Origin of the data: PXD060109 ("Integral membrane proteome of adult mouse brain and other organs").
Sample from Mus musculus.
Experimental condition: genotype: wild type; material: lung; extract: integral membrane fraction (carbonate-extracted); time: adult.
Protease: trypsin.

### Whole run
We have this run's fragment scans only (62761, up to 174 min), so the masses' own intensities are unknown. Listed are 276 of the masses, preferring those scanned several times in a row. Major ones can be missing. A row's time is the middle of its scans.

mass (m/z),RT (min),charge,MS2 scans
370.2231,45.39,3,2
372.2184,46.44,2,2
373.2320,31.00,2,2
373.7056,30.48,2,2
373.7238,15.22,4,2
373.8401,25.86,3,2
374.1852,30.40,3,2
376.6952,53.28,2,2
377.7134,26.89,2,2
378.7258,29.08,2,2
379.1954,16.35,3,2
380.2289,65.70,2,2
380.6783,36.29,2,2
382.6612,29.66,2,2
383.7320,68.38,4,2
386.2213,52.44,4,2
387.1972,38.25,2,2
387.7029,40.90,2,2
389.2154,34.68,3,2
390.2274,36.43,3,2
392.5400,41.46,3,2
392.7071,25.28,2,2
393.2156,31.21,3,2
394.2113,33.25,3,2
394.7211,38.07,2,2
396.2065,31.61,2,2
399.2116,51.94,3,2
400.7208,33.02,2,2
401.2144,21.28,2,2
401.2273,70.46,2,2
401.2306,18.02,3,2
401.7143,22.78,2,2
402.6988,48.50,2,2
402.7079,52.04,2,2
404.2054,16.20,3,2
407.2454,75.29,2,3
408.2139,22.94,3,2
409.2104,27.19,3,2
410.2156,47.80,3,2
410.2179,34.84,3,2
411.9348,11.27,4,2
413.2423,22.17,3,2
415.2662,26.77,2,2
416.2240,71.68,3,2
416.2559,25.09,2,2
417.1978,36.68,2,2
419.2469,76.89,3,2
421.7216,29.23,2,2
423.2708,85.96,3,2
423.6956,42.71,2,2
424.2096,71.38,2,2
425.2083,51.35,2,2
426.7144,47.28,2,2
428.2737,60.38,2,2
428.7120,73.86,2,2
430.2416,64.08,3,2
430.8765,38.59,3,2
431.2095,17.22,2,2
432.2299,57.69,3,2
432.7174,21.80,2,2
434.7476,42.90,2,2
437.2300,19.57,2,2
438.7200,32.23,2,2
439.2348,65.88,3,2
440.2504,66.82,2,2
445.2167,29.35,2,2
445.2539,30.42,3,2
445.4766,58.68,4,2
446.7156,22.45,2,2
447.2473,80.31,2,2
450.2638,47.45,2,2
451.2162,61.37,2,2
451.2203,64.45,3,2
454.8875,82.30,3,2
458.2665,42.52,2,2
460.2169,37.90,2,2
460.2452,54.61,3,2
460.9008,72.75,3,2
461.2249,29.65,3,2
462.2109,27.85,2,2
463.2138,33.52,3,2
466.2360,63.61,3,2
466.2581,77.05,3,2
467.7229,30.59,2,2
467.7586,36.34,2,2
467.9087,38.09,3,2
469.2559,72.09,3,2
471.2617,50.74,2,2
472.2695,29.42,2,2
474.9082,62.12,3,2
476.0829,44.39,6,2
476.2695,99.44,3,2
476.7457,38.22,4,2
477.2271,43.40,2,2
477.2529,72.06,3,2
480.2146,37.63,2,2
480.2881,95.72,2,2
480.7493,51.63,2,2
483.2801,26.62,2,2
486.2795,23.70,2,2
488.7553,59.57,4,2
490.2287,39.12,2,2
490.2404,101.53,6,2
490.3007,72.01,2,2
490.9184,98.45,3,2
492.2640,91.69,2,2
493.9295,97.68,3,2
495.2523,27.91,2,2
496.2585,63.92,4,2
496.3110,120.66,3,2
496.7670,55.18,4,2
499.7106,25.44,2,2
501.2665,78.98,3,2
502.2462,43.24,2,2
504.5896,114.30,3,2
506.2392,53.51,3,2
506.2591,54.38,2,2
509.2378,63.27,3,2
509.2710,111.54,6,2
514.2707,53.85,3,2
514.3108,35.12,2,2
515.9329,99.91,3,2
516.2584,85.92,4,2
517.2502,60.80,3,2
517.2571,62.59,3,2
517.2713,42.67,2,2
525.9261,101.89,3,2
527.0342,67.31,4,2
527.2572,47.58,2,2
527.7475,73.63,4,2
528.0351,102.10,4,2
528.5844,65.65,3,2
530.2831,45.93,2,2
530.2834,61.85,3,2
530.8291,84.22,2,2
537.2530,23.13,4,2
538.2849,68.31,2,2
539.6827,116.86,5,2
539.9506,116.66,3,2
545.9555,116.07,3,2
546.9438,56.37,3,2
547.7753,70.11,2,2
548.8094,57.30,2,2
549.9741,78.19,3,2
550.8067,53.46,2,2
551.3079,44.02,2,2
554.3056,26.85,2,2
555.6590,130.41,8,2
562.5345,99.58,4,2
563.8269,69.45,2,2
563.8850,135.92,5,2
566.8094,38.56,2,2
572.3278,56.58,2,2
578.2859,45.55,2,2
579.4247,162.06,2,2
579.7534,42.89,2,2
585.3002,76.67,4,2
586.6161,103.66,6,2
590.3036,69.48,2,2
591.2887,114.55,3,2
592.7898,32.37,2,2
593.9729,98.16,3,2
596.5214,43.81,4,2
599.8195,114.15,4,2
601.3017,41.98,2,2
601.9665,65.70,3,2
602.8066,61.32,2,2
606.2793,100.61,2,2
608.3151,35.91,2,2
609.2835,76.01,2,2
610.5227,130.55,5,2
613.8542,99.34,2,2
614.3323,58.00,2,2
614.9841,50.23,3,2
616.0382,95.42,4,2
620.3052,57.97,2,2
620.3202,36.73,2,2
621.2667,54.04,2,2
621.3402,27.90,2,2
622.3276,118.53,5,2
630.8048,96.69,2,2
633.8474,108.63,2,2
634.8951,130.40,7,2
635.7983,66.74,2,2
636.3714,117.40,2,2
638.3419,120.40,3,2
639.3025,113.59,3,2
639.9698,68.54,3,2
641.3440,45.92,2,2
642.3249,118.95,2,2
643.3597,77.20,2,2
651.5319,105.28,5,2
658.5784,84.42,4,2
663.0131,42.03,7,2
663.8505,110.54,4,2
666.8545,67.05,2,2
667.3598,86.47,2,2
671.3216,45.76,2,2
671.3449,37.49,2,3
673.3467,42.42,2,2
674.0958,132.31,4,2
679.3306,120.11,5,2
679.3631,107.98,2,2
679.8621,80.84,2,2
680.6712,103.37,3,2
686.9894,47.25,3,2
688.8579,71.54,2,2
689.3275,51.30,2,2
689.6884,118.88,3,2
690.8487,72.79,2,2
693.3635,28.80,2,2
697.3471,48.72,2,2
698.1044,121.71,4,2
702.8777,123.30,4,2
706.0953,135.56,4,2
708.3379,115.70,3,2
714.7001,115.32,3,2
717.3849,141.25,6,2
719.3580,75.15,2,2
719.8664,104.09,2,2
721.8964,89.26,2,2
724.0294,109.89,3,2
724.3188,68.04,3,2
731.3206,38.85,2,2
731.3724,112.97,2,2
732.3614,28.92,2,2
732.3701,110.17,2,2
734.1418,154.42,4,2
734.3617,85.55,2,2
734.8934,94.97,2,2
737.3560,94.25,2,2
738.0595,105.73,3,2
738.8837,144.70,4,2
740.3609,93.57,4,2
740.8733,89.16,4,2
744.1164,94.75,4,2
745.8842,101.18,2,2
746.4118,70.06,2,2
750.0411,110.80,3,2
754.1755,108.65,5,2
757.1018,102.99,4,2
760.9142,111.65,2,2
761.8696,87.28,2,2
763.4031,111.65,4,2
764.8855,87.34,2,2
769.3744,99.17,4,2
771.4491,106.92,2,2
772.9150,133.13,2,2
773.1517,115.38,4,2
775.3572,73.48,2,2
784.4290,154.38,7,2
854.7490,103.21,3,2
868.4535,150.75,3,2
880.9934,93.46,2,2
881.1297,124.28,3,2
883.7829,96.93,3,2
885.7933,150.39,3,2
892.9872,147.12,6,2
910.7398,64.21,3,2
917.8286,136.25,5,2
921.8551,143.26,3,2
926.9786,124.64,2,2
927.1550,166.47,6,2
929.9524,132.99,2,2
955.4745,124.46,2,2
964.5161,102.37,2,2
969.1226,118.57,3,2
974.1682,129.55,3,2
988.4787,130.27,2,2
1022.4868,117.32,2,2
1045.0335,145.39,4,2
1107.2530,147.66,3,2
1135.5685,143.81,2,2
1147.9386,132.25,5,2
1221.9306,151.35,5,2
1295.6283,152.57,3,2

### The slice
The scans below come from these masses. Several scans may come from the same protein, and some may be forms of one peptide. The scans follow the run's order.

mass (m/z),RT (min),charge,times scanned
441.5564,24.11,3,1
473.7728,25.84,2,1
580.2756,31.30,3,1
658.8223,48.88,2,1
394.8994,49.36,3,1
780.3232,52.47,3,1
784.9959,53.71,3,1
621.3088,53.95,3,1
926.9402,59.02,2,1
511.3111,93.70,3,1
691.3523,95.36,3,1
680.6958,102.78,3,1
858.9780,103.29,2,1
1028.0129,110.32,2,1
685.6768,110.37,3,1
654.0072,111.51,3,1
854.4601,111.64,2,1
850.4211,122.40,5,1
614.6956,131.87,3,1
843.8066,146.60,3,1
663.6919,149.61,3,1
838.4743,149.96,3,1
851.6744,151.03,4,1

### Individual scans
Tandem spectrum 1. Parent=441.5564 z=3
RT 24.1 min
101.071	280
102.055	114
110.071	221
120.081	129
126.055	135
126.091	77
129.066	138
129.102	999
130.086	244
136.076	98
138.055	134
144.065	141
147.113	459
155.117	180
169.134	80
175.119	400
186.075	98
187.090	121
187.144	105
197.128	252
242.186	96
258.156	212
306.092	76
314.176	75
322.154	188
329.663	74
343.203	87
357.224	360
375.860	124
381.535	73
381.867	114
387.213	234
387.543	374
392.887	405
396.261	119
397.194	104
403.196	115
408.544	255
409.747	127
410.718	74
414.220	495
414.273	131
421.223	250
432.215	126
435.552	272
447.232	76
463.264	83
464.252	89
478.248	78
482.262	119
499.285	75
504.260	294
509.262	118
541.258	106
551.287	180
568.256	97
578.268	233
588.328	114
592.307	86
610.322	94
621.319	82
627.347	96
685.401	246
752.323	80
Candidate: QLKEQQM[Oxidation]VM[Oxidation]R 99%
Protein: Protein transport protein Sec61 subunit alpha isoform 1 (Sec61a1, P61620) (or a close relative)
Assignments: y1 (175.119), y3-64 (357.224), y4-64 (504.260), a1 (101.071), parent-18^3 (435.552), y3 (421.223), y2-64 (258.156), y2 (322.154), b4-17 (482.262), y8-64^2 (509.262), immonium E (102.055), y8^2 (541.258), y4 (568.256), b5 (627.347), b5-17 (610.322), b5^2 (314.176), b4 (499.285)

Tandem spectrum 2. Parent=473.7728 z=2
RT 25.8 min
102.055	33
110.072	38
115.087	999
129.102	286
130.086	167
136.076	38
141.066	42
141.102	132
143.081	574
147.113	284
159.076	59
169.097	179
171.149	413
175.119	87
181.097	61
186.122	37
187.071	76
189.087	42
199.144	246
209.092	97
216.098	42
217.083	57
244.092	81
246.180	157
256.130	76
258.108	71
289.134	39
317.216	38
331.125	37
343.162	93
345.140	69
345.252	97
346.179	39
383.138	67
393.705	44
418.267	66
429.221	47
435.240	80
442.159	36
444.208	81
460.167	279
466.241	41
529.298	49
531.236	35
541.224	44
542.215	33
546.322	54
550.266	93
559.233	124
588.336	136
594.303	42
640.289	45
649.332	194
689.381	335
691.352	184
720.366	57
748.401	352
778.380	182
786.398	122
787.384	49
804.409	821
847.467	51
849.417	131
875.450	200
Candidate: VVVVDC[Carbamidomethyl]KK 99%
Protein: Mitochondrial import inner membrane translocase subunit TIM50 (Timm50, Q9D880)
Assignments: a2 (171.149), y6 (748.401), y1-18 (129.102), y1 (147.113), b2 (199.144), y5 (649.332), y1-17 (130.086), y4 (550.266), y3 (435.240), y7 (847.467)
Probable co-eluting peptide: AADTNEVVK/2 at m/z 473.75, with b2 (143.081), y2 (246.180), b3 (258.108), y3 (345.252), y5 (588.336), y6 (689.381), y7 (804.409), y8 (875.450)

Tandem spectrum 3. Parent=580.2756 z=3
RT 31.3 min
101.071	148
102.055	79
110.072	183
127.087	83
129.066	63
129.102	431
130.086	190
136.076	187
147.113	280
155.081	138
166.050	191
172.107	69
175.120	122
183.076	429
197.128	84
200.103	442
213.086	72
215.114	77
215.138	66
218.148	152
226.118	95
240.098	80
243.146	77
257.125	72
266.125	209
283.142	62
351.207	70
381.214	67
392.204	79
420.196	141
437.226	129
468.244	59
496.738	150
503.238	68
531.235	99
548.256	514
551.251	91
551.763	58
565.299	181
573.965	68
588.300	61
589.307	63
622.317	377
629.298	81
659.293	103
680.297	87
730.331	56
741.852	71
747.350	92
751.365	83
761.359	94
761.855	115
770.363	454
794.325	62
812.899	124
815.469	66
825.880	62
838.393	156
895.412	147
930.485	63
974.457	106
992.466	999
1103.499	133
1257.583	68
Candidate: AQGPQHQPGSEGPSYAK 99%
Protein: Mitochondrial import inner membrane translocase subunit TIM50 (Timm50, Q9D880)
Assignments: y10 (992.466), y15^2 (770.363), b2 (200.103), y1-18 (129.102), b2-17 (183.076), y6 (622.317), y1 (147.113), internal-QH (266.125), y1-17 (130.086), immonium Y (136.076), immonium H (110.072), y5 (565.299), y8 (838.393), y2 (218.148), y10^2 (496.738), immonium Q (101.071), y9 (895.412), internal-GPQH (420.196), internal-GP (155.081), y11-17 (1103.499), y15-17^2 (761.855), y10-18 (974.457), internal-PQ (226.118), y15-18^2 (761.359), b7 (747.350), internal-GP-28 (127.087), y7 (751.365), y12^2 (629.298), b3-17 (240.098), immonium E (102.055), b3 (257.125), y14^2 (741.852), a2 (172.107), y12 (1257.583), y3 (381.214), internal-QGP (283.142), y16-17^2 (825.880), y4 (468.244), y11-18^2 (551.763), b7-17 (730.331)

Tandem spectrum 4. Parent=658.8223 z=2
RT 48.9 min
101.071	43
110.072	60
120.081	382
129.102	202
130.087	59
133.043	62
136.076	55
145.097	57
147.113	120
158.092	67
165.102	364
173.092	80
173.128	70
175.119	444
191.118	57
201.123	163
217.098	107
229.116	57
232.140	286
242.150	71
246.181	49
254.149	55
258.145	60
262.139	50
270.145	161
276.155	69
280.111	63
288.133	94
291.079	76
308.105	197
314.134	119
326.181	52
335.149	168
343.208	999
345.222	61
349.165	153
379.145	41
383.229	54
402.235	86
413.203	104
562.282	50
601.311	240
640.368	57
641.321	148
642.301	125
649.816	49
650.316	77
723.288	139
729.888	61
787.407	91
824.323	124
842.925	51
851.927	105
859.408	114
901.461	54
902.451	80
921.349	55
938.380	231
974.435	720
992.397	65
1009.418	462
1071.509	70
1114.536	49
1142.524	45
Candidate: DISC[Carbamidomethyl]LNRDPAR 99%
Protein: Mitochondrial import inner membrane translocase subunit TIM50 (Timm50, Q9D880)
Assignments: y3 (343.208), b8 (974.435), y1 (175.119), y10^2 (601.311), a2 (201.123), b7 (859.408), parent-18^2 iso1 (650.316), y1-17 (158.092), immonium C(cam) (133.043), b2 (229.116), y3-17 (326.181), parent-18^2 (649.816), a10 (1114.536), b10 (1142.524)

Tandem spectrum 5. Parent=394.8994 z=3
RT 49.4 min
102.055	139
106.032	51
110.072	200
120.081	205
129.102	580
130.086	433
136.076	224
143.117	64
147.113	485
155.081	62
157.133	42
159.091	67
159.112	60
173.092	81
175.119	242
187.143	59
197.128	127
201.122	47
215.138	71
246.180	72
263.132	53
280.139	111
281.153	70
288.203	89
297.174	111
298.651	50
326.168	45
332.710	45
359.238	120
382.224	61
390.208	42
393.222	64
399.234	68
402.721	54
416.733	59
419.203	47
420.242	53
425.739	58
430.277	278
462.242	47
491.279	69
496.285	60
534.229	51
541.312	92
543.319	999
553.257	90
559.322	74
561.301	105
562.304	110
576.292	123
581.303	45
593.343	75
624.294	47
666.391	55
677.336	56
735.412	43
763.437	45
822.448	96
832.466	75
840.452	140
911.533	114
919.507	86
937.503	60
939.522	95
Candidate: PPRIEVASSVK 99%
Protein: Sarcoplasmic/endoplasmic reticulum calcium ATPase 2 (Atp2a2, O55143)
Assignments: y10^2 (543.319), y1-18 (129.102), y1 (147.113), y1-17 (130.086), immonium E (102.055), b5^2 (297.174), b9-18 (919.507), b5 (593.343), y8 (832.466), y2 (246.180), y5 (491.279), internal-RIE (399.234), b7^2 (382.224), internal-PRIE (496.285), b9 (937.503), b8-18^2 (416.733), b8^2 (425.739), internal-PRIEVA (666.391), y4 (420.242), b7 (763.437)

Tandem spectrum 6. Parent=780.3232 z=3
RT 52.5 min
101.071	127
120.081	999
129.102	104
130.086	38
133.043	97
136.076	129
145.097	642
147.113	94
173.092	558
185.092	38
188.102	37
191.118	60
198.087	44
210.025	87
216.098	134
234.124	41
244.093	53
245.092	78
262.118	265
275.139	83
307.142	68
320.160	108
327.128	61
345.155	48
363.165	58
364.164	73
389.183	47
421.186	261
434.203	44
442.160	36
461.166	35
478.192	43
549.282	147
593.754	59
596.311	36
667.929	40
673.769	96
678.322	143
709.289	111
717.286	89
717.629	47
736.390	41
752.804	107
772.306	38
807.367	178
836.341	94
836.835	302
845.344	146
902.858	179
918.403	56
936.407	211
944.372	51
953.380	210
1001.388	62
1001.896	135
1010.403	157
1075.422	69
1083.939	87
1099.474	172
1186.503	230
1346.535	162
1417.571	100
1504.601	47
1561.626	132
Candidate: TAFNTDQGSAC[Carbamidomethyl]SYEEEKGGC[Carbamidomethyl]K 99%
Protein: Isoform 2 of Leukocyte surface antigen CD47 (Cd47, Q61735-2) (or a close relative)
Assignments: immonium F (120.081), a2 (145.097), b2 (173.092), y15-17^2 (836.835), internal-FN (262.118), y4 (421.186), y10 (1186.503), y8 (936.407), y17^2 (953.380), y16^2 (902.858), y7 (807.367), y9 (1099.474), y11 (1346.535), y18^2 (1010.403), y5 (549.282), y15^2 (845.344), y6 (678.322), y18-17^2 (1001.896), internal-NT (216.098), y14 (1561.626), immonium Y (136.076), immonium Q (101.071), y12^2 (709.289), b3 (320.160), y13^2 (752.804), y1-18 (129.102), y12 (1417.571), immonium C(cam) (133.043), y11^2 (673.769), y15-18^2 (836.341), y1 (147.113), y19^2 (1083.939), y3 (364.164), y19-17^2 (1075.422), y2 (307.142), y10^2 (593.754), internal-FNT (363.165), y8-18 (918.403), internal-DQ (244.093), y17-18^2 (944.372), internal-FNT-18 (345.155), y13 (1504.601), b4 (434.203), internal-NT-18 (198.087), internal-FNTD (478.192), internal-FN-28 (234.124), y14-18^2 (772.306), y1-17 (130.086), internal-NT-28 (188.102)

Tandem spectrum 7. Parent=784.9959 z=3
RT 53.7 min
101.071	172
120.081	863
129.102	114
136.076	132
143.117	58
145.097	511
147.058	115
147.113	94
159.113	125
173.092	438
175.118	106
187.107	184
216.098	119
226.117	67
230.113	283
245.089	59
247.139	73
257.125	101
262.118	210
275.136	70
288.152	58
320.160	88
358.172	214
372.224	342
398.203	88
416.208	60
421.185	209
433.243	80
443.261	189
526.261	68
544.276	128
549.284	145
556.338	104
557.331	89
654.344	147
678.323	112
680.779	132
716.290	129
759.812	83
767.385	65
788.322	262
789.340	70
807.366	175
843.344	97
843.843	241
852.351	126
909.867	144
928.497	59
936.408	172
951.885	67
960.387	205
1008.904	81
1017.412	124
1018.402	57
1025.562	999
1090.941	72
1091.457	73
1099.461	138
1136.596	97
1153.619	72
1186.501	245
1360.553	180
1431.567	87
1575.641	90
Relative to scan 6, the neutral mass is about 14.02 Da heavier. Shared peaks include that scan's y1, y4, y5, y6, y7, y8, y9 and y10. Shifted by that mass, divided by the ion's charge: that scan's y11 to 1360.553, y11^2 to 680.779, y12^2 to 716.290, y13^2 to 759.812, y14 to 1575.641.
Candidate: TAFNTDQGSAC[Propionamide]SYEEEKGGC[Carbamidomethyl]K 90%
Protein: Isoform 2 of Leukocyte surface antigen CD47 (Cd47, Q61735-2) (or a close relative)
Assignments: immonium F (120.081), a2 (145.097), b2 (173.092), y14^2 (788.322), y10 (1186.501), y15-17^2 (843.843), internal-FN (262.118), y4 (421.185), y17^2 (960.387), y11 (1360.553), y7 (807.366), immonium Q (101.071), y8 (936.408), y5 (549.284), y16^2 (909.867), y9 (1099.461), y11^2 (680.779), immonium Y (136.076), y12^2 (716.290), y15^2 (852.351), y18^2 (1017.412), internal-NT (216.098), y1-18 (129.102), y6 (678.323), y15-18^2 (843.344), y1 (147.113), y14 (1575.641), b3 (320.160), y13^2 (759.812), y18-17^2 (1008.904), y19^2 (1090.941), y17-17^2 (951.885)

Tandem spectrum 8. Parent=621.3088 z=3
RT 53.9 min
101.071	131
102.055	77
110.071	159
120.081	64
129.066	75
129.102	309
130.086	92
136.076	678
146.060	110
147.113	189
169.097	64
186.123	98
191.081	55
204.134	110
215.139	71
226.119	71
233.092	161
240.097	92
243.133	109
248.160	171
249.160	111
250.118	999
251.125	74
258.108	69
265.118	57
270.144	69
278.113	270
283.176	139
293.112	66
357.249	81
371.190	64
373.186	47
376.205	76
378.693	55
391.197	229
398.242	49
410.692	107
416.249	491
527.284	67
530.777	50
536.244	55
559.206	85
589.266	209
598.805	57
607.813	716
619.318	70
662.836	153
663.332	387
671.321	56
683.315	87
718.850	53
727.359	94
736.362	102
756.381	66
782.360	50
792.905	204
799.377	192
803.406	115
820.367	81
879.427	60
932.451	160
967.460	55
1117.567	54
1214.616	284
Candidate: NYLEQPGKEC[Carbamidomethyl]VQPATK 99%
Protein: Sarcoplasmic/endoplasmic reticulum calcium ATPase 2 (Atp2a2, O55143)
Assignments: a2 (250.118), y11^2 (607.813), immonium Y (136.076), y4 (416.249), y12-17^2 (663.332), y1-18 (129.102), y11 (1214.616), b2 (278.113), b3 (391.197), y14^2 (792.905), y1 (147.113), y2 (248.160), y8 (932.451), y12-18^2 (662.836), internal-PGK (283.176), immonium Q (101.071), y7 (803.406), internal-LE (243.133), y13^2 (736.362), internal-GK (186.123), y13-18^2 (727.359), y1-17 (130.086), internal-EQ-18 (240.097), immonium E (102.055), internal-QP (226.119), internal-LE-28 (215.139), internal-EQ (258.108), internal-PAT (270.144), y5-17 (527.284), internal-PA (169.097), internal-LEQ (371.190), y11-18^2 (598.805), internal-PGKEC[Carbamidomethyl]V (671.321), y10 (1117.567), y9^2 (530.777), y4-18 (398.242), b3-18 (373.186)

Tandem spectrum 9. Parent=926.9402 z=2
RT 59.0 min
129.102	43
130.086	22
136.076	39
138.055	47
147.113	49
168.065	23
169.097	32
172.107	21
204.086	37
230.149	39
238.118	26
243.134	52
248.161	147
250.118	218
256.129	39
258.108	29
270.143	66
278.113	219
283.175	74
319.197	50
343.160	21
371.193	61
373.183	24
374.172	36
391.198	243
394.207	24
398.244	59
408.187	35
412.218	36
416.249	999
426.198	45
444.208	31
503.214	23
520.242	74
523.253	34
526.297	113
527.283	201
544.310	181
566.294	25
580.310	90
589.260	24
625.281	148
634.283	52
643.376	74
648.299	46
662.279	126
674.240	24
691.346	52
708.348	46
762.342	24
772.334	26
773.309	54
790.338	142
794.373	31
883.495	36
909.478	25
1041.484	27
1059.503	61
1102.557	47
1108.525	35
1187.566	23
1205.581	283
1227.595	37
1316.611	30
Relative to scan 8, the neutral mass is about 9.04 Da lighter. Recurring here: that scan's b2, b3, y1, y2 and y4. Moved by the same mass: scan 8's y7 to 794.373, y10 to 1108.525, y11 to 1205.581.
Candidate: NYLEQPGKEC[Trioxidation]VQPATK 90%
Protein: Sarcoplasmic/endoplasmic reticulum calcium ATPase 2 (Atp2a2, O55143)
Assignments: y4 (416.249), y11 (1205.581), b3 (391.198), b2 (278.113), a2 (250.118), y5-17 (527.283), y5 (544.310), y2 (248.161), internal-PGKEC[Trioxidation]V (662.279), y5-18 (526.297), b4 (520.242), y6 (643.376), internal-PGK (283.175), internal-PAT (270.143), internal-LEQ (371.193), b9 (1059.503), y4-18 (398.244), internal-LE (243.134), y3 (319.197), y1 (147.113), b5 (648.299), y1-18 (129.102), immonium Y (136.076), y2-18 (230.149), internal-PGKE (412.218), b3-17 (374.172), y10 (1108.525), internal-PA (169.097), y7 (794.373), y12-17 (1316.611), internal-EQ (258.108), b3-18 (373.183), y11-18 (1187.566), b4-17 (503.214), y1-17 (130.086)

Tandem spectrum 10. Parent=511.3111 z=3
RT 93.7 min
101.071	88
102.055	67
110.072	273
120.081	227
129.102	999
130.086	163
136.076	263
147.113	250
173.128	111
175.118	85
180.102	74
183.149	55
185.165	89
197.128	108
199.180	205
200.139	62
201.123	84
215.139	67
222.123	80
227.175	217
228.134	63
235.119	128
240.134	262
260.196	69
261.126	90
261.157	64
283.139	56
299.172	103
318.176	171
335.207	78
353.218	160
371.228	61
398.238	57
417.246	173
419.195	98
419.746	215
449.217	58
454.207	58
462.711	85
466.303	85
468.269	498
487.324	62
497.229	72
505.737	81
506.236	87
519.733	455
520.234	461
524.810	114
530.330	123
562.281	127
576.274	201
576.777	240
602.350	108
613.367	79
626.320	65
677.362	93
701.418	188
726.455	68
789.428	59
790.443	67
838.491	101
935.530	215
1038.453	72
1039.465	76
Candidate: EKLILPHVDVQLK 99%
Protein: Isocitrate dehydrogenase [NADP], mitochondrial (Idh2, P54071)
Assignments: y1-18 (129.102), y8^2 (468.269), immonium H (110.072), b2-18 (240.134), y1 (147.113), y7^2 (419.746), y8 (935.530), y6 (701.418), y1-17 (130.086), b3-18 (353.218), y9^2 (524.810), y5 (602.350), immonium Q (101.071), b4-18 (466.303), y2 (260.196), a1 (102.055), y4 (487.324), b3 (371.228), internal-PHVD (449.217)

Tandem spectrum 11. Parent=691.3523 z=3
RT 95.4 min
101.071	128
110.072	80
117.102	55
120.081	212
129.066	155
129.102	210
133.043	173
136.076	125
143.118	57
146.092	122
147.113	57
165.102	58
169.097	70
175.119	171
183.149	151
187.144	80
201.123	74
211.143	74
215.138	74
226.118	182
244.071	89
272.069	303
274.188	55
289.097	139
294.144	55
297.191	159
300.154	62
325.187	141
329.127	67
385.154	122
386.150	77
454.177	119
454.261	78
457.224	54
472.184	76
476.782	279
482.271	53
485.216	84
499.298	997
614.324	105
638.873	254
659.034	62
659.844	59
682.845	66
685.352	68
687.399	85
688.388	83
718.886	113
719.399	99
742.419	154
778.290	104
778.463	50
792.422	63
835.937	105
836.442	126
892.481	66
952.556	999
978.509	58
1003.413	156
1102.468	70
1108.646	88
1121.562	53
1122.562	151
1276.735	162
Candidate: QC[Carbamidomethyl]LSFC[Carbamidomethyl]PAGVPIKDPNIR 99%
Protein: Lymphocyte antigen 6C2 (Ly6c2, P0CW03)
Assignments: y8 (952.556), y4 (499.298), b2-17 (272.069), y8^2 (476.782), y12^2 (638.873), immonium F (120.081), internal-PAG (226.118), immonium C(cam) (133.043), y1 (175.119), y12 (1276.735), b9-18 (1003.413), internal-AG (129.066), y6 (742.419), internal-PI-28 (183.149), internal-PNI (325.187), b2 (289.097), a1 (101.071), y15^2 iso1 (836.442), b3-17 (385.154), y13^2 (718.886), y5 (614.324), y15^2 (835.937), y10 (1108.646), internal-C[Carbamidomethyl]PAG (386.150), b4-17 (472.184), internal-LS (201.123), internal-PI (211.143), internal-PA (169.097), parent-18^3 (685.352), internal-C[Carbamidomethyl]PA (329.127), y16^2 (892.481), y14^2 (792.422), y4-17 (482.271)

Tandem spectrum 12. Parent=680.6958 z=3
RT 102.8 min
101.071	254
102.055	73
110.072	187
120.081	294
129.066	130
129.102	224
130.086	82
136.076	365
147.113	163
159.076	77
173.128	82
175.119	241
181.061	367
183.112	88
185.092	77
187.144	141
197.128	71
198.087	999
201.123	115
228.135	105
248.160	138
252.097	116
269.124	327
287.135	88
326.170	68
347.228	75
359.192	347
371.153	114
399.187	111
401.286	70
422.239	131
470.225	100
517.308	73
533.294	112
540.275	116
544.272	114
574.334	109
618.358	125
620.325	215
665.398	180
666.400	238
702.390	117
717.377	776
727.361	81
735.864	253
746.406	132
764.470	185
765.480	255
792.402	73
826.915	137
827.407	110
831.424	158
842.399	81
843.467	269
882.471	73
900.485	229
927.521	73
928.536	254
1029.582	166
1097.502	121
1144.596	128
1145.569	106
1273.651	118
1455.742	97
Candidate: TGQPDLLGSGTLGPGATATLGR 90%
Protein: Protein eva-1 homolog B (Eva1b, Q8K2Y3)
Assignments: b3-18 (269.124), y9 (843.467), immonium Q (101.071), y1 (175.119), y10 (900.485), y8 (746.406), y9^2 (422.239), y6 (618.358), b3 (287.135), b2 (159.076), y5 (517.308), y10-18 (882.471)

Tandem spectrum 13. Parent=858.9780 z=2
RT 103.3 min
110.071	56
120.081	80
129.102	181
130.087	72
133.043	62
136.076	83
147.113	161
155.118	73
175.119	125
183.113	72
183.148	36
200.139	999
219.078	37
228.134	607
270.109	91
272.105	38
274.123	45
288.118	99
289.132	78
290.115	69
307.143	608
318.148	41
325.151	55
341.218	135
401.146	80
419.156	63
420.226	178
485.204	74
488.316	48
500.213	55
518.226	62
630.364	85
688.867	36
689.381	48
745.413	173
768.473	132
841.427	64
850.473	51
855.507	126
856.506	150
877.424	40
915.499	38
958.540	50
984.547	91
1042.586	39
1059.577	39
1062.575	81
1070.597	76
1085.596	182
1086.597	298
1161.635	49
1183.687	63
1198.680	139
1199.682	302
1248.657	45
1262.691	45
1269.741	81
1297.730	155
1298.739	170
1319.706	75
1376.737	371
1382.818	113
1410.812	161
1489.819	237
Candidate: NILGGTVFREPIIC[Carbamidomethyl]K 99%
Protein: Isocitrate dehydrogenase [NADP], mitochondrial (Idh2, P54071)
Assignments: a2 (200.139), y2 (307.143), b2 (228.134), y12 (1376.737), y13 (1489.819), y1-18 (129.102), y3 (420.226), y13^2 (745.413), b12 iso1 (1298.739), b13 (1410.812), y1 (147.113), b12 (1297.730), b3 (341.218), a13 (1382.818), y5 (630.364), y8 (1062.575), immonium F (120.081), y2-18 (289.132), y11 (1319.706), y1-17 (130.087), y2-17 (290.115), immonium C(cam) (133.043), b9 (958.540), y9 (1161.635), y10 (1262.691), internal-IC[Carbamidomethyl] (274.123), y7 (915.499), y12^2 (688.867)
Probable co-eluting peptide: EASMVITESPAALQLR/2 at m/z 858.45, with y1 (175.119), b3 (288.118), b4 (419.156), b5 (518.226), y7 (768.473), y8 (855.507), y9 (984.547), y10 (1085.596), y11 (1198.680)

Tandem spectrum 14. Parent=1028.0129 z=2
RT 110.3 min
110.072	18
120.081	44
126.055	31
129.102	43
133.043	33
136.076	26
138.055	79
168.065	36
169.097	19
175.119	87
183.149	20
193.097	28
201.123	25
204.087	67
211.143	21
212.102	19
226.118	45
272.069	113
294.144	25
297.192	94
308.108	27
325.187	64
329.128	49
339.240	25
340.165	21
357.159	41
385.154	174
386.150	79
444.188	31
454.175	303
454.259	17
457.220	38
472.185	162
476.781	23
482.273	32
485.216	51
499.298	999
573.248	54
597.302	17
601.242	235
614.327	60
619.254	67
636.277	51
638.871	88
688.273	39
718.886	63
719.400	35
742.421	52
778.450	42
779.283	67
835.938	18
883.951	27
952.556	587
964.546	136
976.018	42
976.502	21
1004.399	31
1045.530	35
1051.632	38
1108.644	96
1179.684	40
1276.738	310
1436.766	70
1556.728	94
Compared with scan 11, the neutral mass is about 17.02 Da lighter. Recurring here: scan 11's y5, y6, y8, y10, y12, y12^2, y13^2 and y15^2. Shifted by that mass: scan 11's b2 to 272.069.
Candidate: [Gln->pyro-Glu]-QC[Carbamidomethyl]LSFC[Carbamidomethyl]PAGVPIKDPNIR 99%
Protein: Lymphocyte antigen 6C2 (Ly6c2, P0CW03)
Assignments: y4 (499.298), y8 (952.556), y12 (1276.738), b4-18 (454.175), b5-18 (601.242), b3 (385.154), b4 (472.185), b2 (272.069), y10 (1108.644), b14 (1556.728), y12^2 (638.871), y1 (175.119), internal-C[Carbamidomethyl]PAG (386.150), y13 (1436.766), b6 (779.283), b5 (619.254), internal-PNI (325.187), y13^2 (718.886), y5 (614.327), y6 (742.421), internal-C[Carbamidomethyl]PA (329.128), internal-PAG (226.118), immonium F (120.081), a3 (357.159), y11 (1179.684), y9 (1051.632), immonium C(cam) (133.043), y4-17 (482.273), a4 (444.188), b9 (1004.399), internal-FC[Carbamidomethyl] (308.108), internal-PIK (339.240), internal-LS (201.123), internal-PI (211.143), internal-PI-28 (183.149), internal-PN (212.102), internal-PA (169.097), y15^2 (835.938), y5-17 (597.302)

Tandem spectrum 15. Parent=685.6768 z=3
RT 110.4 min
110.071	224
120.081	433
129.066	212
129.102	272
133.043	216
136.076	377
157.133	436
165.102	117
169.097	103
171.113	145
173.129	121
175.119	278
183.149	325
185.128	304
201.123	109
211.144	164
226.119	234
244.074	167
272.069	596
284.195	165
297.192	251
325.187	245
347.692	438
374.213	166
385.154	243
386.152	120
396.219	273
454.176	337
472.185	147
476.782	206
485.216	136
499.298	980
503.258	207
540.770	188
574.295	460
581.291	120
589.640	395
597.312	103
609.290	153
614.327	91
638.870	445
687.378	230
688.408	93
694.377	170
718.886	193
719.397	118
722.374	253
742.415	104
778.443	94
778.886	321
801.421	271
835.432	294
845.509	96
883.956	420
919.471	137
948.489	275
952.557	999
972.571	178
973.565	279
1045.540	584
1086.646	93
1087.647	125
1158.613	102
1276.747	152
Same neutral mass as scan 14, at another charge and at about the same time. The peaks in common include that scan's y1, y4, y5, y6, y8, y12, y12^2 and y13^2.
Candidate: [Gln->pyro-Glu]-QC[Carbamidomethyl]LSFC[Carbamidomethyl]PAGVPIKDPNIR 99%
Protein: Lymphocyte antigen 6C2 (Ly6c2, P0CW03)
Assignments: y8 (952.557), y4 (499.298), b2 (272.069), y12^2 (638.870), immonium F (120.081), y16-17^2 (883.956), b4-18 (454.176), y1 (175.119), internal-PNI (325.187), b3 (385.154), internal-PAG (226.119), immonium C(cam) (133.043), y8^2 (476.782), y13^2 (718.886), a2 (244.074), y12 (1276.747), b4 (472.185), internal-C[Carbamidomethyl]PAG (386.152), y6 (742.415), y5 (614.327)

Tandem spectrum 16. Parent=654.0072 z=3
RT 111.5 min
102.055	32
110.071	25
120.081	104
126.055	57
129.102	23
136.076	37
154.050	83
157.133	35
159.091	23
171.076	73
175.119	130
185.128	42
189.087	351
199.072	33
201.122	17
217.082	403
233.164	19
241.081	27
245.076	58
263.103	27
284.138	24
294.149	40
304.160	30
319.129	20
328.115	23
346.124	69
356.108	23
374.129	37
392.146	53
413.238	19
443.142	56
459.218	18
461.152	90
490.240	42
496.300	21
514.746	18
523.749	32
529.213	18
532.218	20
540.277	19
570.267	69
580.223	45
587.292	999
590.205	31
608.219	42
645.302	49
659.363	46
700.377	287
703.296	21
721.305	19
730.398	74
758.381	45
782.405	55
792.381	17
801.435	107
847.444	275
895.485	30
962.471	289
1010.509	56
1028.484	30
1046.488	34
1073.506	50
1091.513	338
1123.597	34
Candidate: RDMELLSNSLAAYAHIR 90%
Protein: Protein eva-1 homolog B (Eva1b, Q8K2Y3)
Assignments: y1 (175.119), y7 (801.435), y6 (730.398), b5 (645.302), y5 (659.363), b6 (758.381), immonium Y (136.076), b9 (1046.488), b9^2 (523.749), immonium E (102.055), b9-18 (1028.484), immonium H (110.071), y4 (496.300), b4 (532.218), b9-18^2 (514.746)
Probable co-eluting peptide: SEEDFLPWER/2 at m/z 654.30, with b2 (217.082), y2 (304.160), b3 (346.124), b4 (461.152), y3 (490.240), y4 (587.292), b5 (608.219), y5 (700.377), b6 (721.305), y6 (847.444), y7 (962.471), y8 (1091.513)

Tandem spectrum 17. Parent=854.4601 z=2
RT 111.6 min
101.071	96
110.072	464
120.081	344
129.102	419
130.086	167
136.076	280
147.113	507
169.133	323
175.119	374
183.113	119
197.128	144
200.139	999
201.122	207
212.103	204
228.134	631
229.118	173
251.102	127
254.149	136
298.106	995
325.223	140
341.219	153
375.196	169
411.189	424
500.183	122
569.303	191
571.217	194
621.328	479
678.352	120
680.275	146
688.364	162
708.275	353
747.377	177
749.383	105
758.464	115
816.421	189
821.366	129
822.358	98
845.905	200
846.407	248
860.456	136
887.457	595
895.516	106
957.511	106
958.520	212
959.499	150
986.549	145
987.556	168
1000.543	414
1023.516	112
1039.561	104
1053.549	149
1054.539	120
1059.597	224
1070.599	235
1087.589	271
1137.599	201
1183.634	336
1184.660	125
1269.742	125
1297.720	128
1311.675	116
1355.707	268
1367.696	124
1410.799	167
Against scan 13, this peptide measures about 9.04 Da lighter. The peaks in common include that scan's b2, b3, b12, b13 and y1. Shifted by that mass: that scan's y2 to 298.106, y3 to 411.189, y5 to 621.328, y8 to 1053.549, y12 to 1367.696.
Candidate: NILGGTVFREPIIC[Trioxidation]K 90%
Protein: Isocitrate dehydrogenase [NADP], mitochondrial (Idh2, P54071)
Assignments: a2 (200.139), y2 (298.106), b2 (228.134), y1 (147.113), y5 (621.328), y3 (411.189), y1-18 (129.102), immonium F (120.081), b10 (1087.589), a10 (1059.597), b13 (1410.799), y1-17 (130.086), b3 (341.219), y8 (1053.549), b12 (1297.720), y12 (1367.696)

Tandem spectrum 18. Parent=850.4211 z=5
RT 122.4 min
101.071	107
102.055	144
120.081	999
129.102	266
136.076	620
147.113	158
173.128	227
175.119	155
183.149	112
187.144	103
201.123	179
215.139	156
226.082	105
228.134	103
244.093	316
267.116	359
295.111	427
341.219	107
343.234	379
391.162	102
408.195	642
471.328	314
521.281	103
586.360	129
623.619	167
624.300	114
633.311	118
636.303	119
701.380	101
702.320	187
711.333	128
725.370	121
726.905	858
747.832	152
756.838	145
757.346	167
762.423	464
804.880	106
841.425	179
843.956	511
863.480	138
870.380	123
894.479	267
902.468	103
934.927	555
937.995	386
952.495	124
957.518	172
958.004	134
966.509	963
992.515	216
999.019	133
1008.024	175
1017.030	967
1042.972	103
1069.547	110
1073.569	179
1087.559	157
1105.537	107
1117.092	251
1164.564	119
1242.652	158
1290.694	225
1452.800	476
Candidate: M[Oxidation]FILDKVEGDTC[Carbamidomethyl]SLNEFSITGSTYAPIGEVQKDDKPVK 99%
Protein: Sarcoplasmic/endoplasmic reticulum calcium ATPase 2 (Atp2a2, O55143)
Assignments: immonium F (120.081), y19^2 (1017.030), y18^2 (966.509), y13^2 (726.905), b3 (408.195), immonium Y (136.076), b16^2 (934.927), y15^2 (843.956), y13 (1452.800), y14^2 (762.423), b2 (295.111), y17^2 (937.995), y3 (343.234), a2 (267.116), internal-NE (244.093), y4 (471.328), y16^2 (894.479), y1-18 (129.102), y21^2 (1117.092), internal-SL-28 (173.128), b8 (992.515), internal-SL (201.123), y20^2 (1073.569), y19-18^2 (1008.024), y8 (957.518), b13^2 iso1 (757.346), y1 (147.113), y11 (1242.652), internal-IT (215.139), b13-18^2 (747.832), b13^2 (756.838), immonium E (102.055), b7 (863.480), y18-17^2 (958.004), y5 (586.360), b5 (636.303), b10 (1164.564), b11^2 (633.311), b11-18^2 (624.300), immonium Q (101.071), b14-17^2 (804.880), internal-NE-18 (226.082), internal-LN (228.134), b4 (521.281), internal-IT-28 (187.144), b18-18^2 (1042.972), internal-NEF (391.162), y6 (701.380)

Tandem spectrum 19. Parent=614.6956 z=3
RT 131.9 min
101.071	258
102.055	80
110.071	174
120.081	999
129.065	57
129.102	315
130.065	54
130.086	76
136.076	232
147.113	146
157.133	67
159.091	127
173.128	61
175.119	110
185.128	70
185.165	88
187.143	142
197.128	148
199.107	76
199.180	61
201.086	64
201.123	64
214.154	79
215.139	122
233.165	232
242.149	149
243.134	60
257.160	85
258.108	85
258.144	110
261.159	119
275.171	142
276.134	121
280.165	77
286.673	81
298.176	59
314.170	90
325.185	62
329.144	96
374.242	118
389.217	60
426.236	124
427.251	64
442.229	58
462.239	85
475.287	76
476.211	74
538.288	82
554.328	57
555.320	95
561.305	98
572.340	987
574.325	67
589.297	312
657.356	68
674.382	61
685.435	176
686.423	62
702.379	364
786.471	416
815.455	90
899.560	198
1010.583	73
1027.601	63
Candidate: IFQEALIQITLPTVQK 99%
Protein: Protein Niban 1 (Niban1, Q3UW53)
Assignments: immonium F (120.081), y5 (572.340), y7 (786.471), b6 (702.379), y1-18 (129.102), b5 (589.297), immonium Q (101.071), a2 (233.165), y8 (899.560), internal-IQ (242.149), internal-IT-18 (197.128), y1 (147.113), internal-IT-28 (187.143), y2 (275.171), internal-PTVQ (426.236), internal-IT (215.139), internal-FQ (276.134), b2 (261.159), y3 (374.242), y2-17 (258.144), a5 (561.305), internal-QEA (329.144), y5-17 (555.320), b7 (815.455), internal-EAL (314.170), internal-QE (258.108), y2-18 (257.160), y5^2 (286.673), immonium E (102.055), internal-IQ-28 (214.154), internal-PTV-18 (280.165), y1-17 (130.086), internal-PT (199.107), y4 (475.287), internal-FQEA (476.211), y9-17 (1010.583), internal-AL (185.128), internal-AL-28 (157.133), internal-TV (201.123), internal-EALI (427.251), internal-EA (201.086), y9 (1027.601), internal-TV-28 (173.128), a6 (674.382), b3 (389.217), internal-PTV (298.176), internal-QEAL (442.229), y5-18 (554.328)

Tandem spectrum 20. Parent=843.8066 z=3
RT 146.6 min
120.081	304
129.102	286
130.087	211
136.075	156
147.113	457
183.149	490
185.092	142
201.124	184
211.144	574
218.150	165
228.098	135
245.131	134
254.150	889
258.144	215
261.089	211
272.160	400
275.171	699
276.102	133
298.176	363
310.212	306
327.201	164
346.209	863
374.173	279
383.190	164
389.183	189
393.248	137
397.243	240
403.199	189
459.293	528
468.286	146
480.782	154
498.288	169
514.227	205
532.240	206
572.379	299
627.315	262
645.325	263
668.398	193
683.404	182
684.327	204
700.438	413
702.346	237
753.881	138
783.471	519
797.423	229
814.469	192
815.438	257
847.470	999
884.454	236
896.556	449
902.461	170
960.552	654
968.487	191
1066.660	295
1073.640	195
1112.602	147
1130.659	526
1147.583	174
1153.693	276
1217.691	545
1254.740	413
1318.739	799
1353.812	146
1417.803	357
Candidate: GTLMELGISPIVTSGLIM[Oxidation]QLLAGAK 99%
Protein: Protein transport protein Sec61 subunit alpha isoform 1 (Sec61a1, P61620) (or a close relative)
Assignments: y8 (847.470), b3-18 (254.150), y4 (346.209), y13 (1318.739), y3 (275.171), y9 (960.552), internal-PI (211.144), y12 (1217.691), y5 (459.293), y11 (1130.659), y8-64 (783.471), internal-PI-28 (183.149), y1 (147.113), y9-64 (896.556), y7 (700.438), y13-64 (1254.740), b3 (272.160), internal-ISP (298.176), y14 (1417.803), internal-PIV (310.212), y6 (572.379), y11-64 (1066.660), y1-18 (129.102), internal-LME (374.173), y12-64 (1153.693), b6 (645.325), b6-18 (627.315), b8 (815.438), internal-SPIV (397.243), b7 (702.346), b9-18 (884.454), b8-18 (797.423), y3-17 (258.144), y1-17 (130.087), internal-ME (261.089), b5 (532.240), b5-18 (514.227), y10 (1073.640), y16^2 (814.469), internal-IM[Oxidation]Q (389.183), b4 (403.199), y2-17 (201.124), y7-17 (683.404), b9 (902.461), y2 (218.150), y9^2 (480.782), b11 (1112.602), y14-64 (1353.812), internal-SP (185.092), internal-LM (245.131), internal-M[Oxidation]Q (276.102)

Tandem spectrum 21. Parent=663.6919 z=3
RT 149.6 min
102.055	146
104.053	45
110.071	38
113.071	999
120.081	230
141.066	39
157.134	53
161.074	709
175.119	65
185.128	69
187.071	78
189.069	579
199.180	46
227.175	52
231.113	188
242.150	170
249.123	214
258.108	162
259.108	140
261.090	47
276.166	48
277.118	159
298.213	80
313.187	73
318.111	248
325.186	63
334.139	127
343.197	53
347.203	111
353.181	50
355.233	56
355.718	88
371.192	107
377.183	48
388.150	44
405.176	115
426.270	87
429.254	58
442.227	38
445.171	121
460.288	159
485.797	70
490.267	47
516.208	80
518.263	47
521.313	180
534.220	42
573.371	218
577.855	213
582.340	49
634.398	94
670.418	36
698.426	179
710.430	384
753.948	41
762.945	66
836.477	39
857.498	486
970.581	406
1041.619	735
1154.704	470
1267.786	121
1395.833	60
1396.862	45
Candidate: GMEFEGAIIALFHLLATR 99%
Protein: Protein transport protein Sec61 subunit alpha isoform 1 (Sec61a1, P61620)
Assignments: y9 (1041.619), a2 (161.074), b2 (189.069), y7 (857.498), y10 (1154.704), y8 (970.581), y6 (710.430), b3 (318.111), immonium F (120.081), y5 (573.371), internal-EF-28 (249.123), y10^2 (577.855), y9^2 (521.313), y13^2 (698.426), internal-GAI (242.150), internal-EGA (258.108), internal-EF (277.118), y4 (460.288), immonium E (102.055), internal-EF-18 (259.108), internal-FEG (334.139), y11 (1267.786), internal-FEGA (405.176), y3 (347.203), internal-EGAI (371.192), y11^2 (634.398), y6^2 (355.718), internal-AII (298.213), internal-EG (187.071), y8^2 (485.797), internal-AI (185.128), y14^2 (762.945), y1 (175.119), y13 (1395.833), y7^2 (429.254), internal-GAII (355.233), internal-AI-28 (157.134), internal-II (227.175), y2 (276.166), internal-ME (261.090), internal-II-28 (199.180), immonium M (104.053), y14-18^2 (753.948), y15^2 (836.477), immonium H (110.071)

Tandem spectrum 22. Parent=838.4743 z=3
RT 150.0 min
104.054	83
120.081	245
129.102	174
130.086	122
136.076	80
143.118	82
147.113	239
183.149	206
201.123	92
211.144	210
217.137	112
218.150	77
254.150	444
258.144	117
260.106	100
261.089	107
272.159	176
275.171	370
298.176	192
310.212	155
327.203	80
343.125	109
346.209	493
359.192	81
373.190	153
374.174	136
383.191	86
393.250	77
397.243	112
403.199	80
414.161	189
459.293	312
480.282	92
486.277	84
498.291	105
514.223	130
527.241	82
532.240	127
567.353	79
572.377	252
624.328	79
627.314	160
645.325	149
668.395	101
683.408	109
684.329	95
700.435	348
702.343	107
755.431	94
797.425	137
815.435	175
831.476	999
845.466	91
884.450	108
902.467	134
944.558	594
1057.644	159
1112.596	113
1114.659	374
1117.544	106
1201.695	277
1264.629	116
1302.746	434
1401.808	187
Against scan 20, this peptide measures about 16.00 Da lighter. The peaks in common include scan 20's b11, y1, y2, y3, y4, y5, y6 and y7. Shifted by that mass: that scan's y8 to 831.476, y9 to 944.558, y10 to 1057.644, y11 to 1114.659, y12 to 1201.695.
Candidate: GTLMELGISPIVTSGLIMQLLAGAK 99%
Protein: Protein transport protein Sec61 subunit alpha isoform 1 (Sec61a1, P61620) (or a close relative)
Assignments: y8 (831.476), y9 (944.558), y4 (346.209), b3-18 (254.150), y13 (1302.746), y11 (1114.659), y3 (275.171), y7 (700.435), y5 (459.293), y12 (1201.695), y6 (572.377), y1 (147.113), internal-PI (211.144), internal-PI-28 (183.149), internal-ISP (298.176), y14 (1401.808), b3 (272.159), b8 (815.435), y1-18 (129.102), b6-18 (627.314), y10 (1057.644), internal-PIV (310.212), internal-IMQ (373.190), b6 (645.325), b8-18 (797.425), internal-LME (374.174), b9 (902.467), b5 (532.240), y1-17 (130.086), y3-17 (258.144), b11 (1112.596), internal-SPIV (397.243), y7-17 (683.408), b9-18 (884.450), b7 (702.343), internal-ME (261.089), internal-PIVTS (498.291), internal-MQ (260.106), y2-17 (201.123), internal-LIMQ (486.277), immonium M (104.054), internal-TSGL (359.192), b4 (403.199), y2 (218.150)

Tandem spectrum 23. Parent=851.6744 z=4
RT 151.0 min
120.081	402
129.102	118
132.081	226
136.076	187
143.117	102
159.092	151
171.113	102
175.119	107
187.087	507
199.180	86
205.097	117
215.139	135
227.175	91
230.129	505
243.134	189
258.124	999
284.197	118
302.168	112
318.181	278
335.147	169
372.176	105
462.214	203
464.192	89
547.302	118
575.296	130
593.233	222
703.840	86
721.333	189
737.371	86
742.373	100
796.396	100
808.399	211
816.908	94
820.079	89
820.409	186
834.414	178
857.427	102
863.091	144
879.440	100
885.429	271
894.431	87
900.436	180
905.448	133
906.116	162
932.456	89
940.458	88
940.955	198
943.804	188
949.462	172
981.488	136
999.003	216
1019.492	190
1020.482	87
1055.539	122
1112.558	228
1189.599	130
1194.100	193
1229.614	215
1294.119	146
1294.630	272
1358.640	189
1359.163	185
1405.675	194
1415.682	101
Candidate: AWFGLLEEAYNLVQHQVSEGLNALKEEC[Carbamidomethyl]R 99%
Protein: Protein Niban 1 (Niban1, Q3UW53)
Assignments: b2 (258.124), a2 (230.129), immonium F (120.081), internal-FGL (318.181), b11 (1294.630), y15^2 (885.429), y19^2 (1112.558), y4 (593.233), y17^2 (999.003), y21^2 (1229.614), y14-17^2 (808.399), b4 (462.214), y16-17^2 (940.955), y12 (1405.675), y20^2 (1194.100), y8 (1019.492), y23^2 (1358.640), y5 (721.333), internal-LE (243.134), y24^3 (943.804), immonium Y (136.076), y21^3 iso1 (820.409), y6 (834.414), y16^2 (949.462), y2 (335.147), y23^3 (906.116), immonium W (159.092), y22^2 (1294.119), y22^3 (863.091), y25^3 (981.488), internal-LE-28 (215.139), y7 (905.448), b5 (575.296), y10 (1189.599), y18^2 (1055.539), internal-GLL (284.197), a5 (547.302), internal-FG (205.097), y1 (175.119), internal-LEE (372.176), internal-GL-28 (143.117), internal-GL (171.113), y20^3 (796.396), y14^2 (816.908), internal-LL (227.175), y3 (464.192), y21^3 (820.079), y16-18^2 (940.458), internal-LL-28 (199.180)

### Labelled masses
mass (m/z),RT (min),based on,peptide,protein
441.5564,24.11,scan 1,QLKEQQM[Oxidation]VM[Oxidation]R,Sec61a1 (or a close relative)
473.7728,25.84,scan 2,VVVVDC[Carbamidomethyl]KK,Timm50
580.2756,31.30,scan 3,AQGPQHQPGSEGPSYAK,Timm50
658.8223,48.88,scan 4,DISC[Carbamidomethyl]LNRDPAR,Timm50
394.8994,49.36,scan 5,PPRIEVASSVK,Atp2a2
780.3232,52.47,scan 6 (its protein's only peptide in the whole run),TAFNTDQGSAC[Carbamidomethyl]SYEEEKGGC[Carbamidomethyl]K,Cd47 (or a close relative) (rests on one peptide)
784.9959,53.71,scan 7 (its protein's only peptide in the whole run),TAFNTDQGSAC[Propionamide]SYEEEKGGC[Carbamidomethyl]K,Cd47 (or a close relative) (rests on one peptide)
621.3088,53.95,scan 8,NYLEQPGKEC[Carbamidomethyl]VQPATK,Atp2a2
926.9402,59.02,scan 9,NYLEQPGKEC[Trioxidation]VQPATK,Atp2a2
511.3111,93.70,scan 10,EKLILPHVDVQLK,Idh2
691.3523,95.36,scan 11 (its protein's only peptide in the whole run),QC[Carbamidomethyl]LSFC[Carbamidomethyl]PAGVPIKDPNIR,Ly6c2 (rests on one peptide)
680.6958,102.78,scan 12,TGQPDLLGSGTLGPGATATLGR,Eva1b
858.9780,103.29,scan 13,NILGGTVFREPIIC[Carbamidomethyl]K,Idh2
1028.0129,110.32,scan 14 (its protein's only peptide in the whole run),[Gln->pyro-Glu]-QC[Carbamidomethyl]LSFC[Carbamidomethyl]PAGVPIKDPNIR,Ly6c2 (rests on one peptide)
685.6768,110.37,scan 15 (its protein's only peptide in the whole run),[Gln->pyro-Glu]-QC[Carbamidomethyl]LSFC[Carbamidomethyl]PAGVPIKDPNIR,Ly6c2 (rests on one peptide)
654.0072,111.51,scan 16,RDMELLSNSLAAYAHIR,Eva1b
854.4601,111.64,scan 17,NILGGTVFREPIIC[Trioxidation]K,Idh2
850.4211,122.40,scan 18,M[Oxidation]FILDKVEGDTC[Carbamidomethyl]SLNEFSITGSTYAPIGEVQKDDKPVK,Atp2a2
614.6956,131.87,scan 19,IFQEALIQITLPTVQK,Niban1
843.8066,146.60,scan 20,GTLMELGISPIVTSGLIM[Oxidation]QLLAGAK,Sec61a1 (or a close relative)
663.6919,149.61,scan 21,GMEFEGAIIALFHLLATR,Sec61a1
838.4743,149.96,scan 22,GTLMELGISPIVTSGLIMQLLAGAK,Sec61a1 (or a close relative)
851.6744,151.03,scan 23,AWFGLLEEAYNLVQHQVSEGLNALKEEC[Carbamidomethyl]R,Niban1

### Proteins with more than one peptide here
- Scans 1, 20, 21 and 22: 3 peptides of Protein transport protein Sec61 subunit alpha isoform 1 (Sec61a1, P61620). These scans cover residues 74-98, 206-223 and 393-402 of its 476 residues. 2 of the peptides could also come from a close relative.
- Scans 2, 3 and 4: 3 peptides of Mitochondrial import inner membrane translocase subunit TIM50 (Timm50, Q9D880). These scans cover residues 48-64 and 233-251 of its 353 residues.
- Scans 5, 8, 9 and 18: 3 peptides of Sarcoplasmic/endoplasmic reticulum calcium ATPase 2 (Atp2a2, O55143). These scans cover residues 366-403, 601-611 and 989-1004 of its 1044 residues.
- Scans 10, 13 and 17: 2 peptides of Isocitrate dehydrogenase [NADP], mitochondrial (Idh2, P54071). These scans cover residues 68-80 and 141-155 of its 452 residues.
- Scans 12 and 16: 2 peptides of Protein eva-1 homolog B (Eva1b, Q8K2Y3). These scans cover residues 6-22 and 139-160 of its 164 residues.
- Scans 19 and 23: 2 peptides of Protein Niban 1 (Niban1, Q3UW53). These scans cover residues 270-298 and 494-509 of its 926 residues.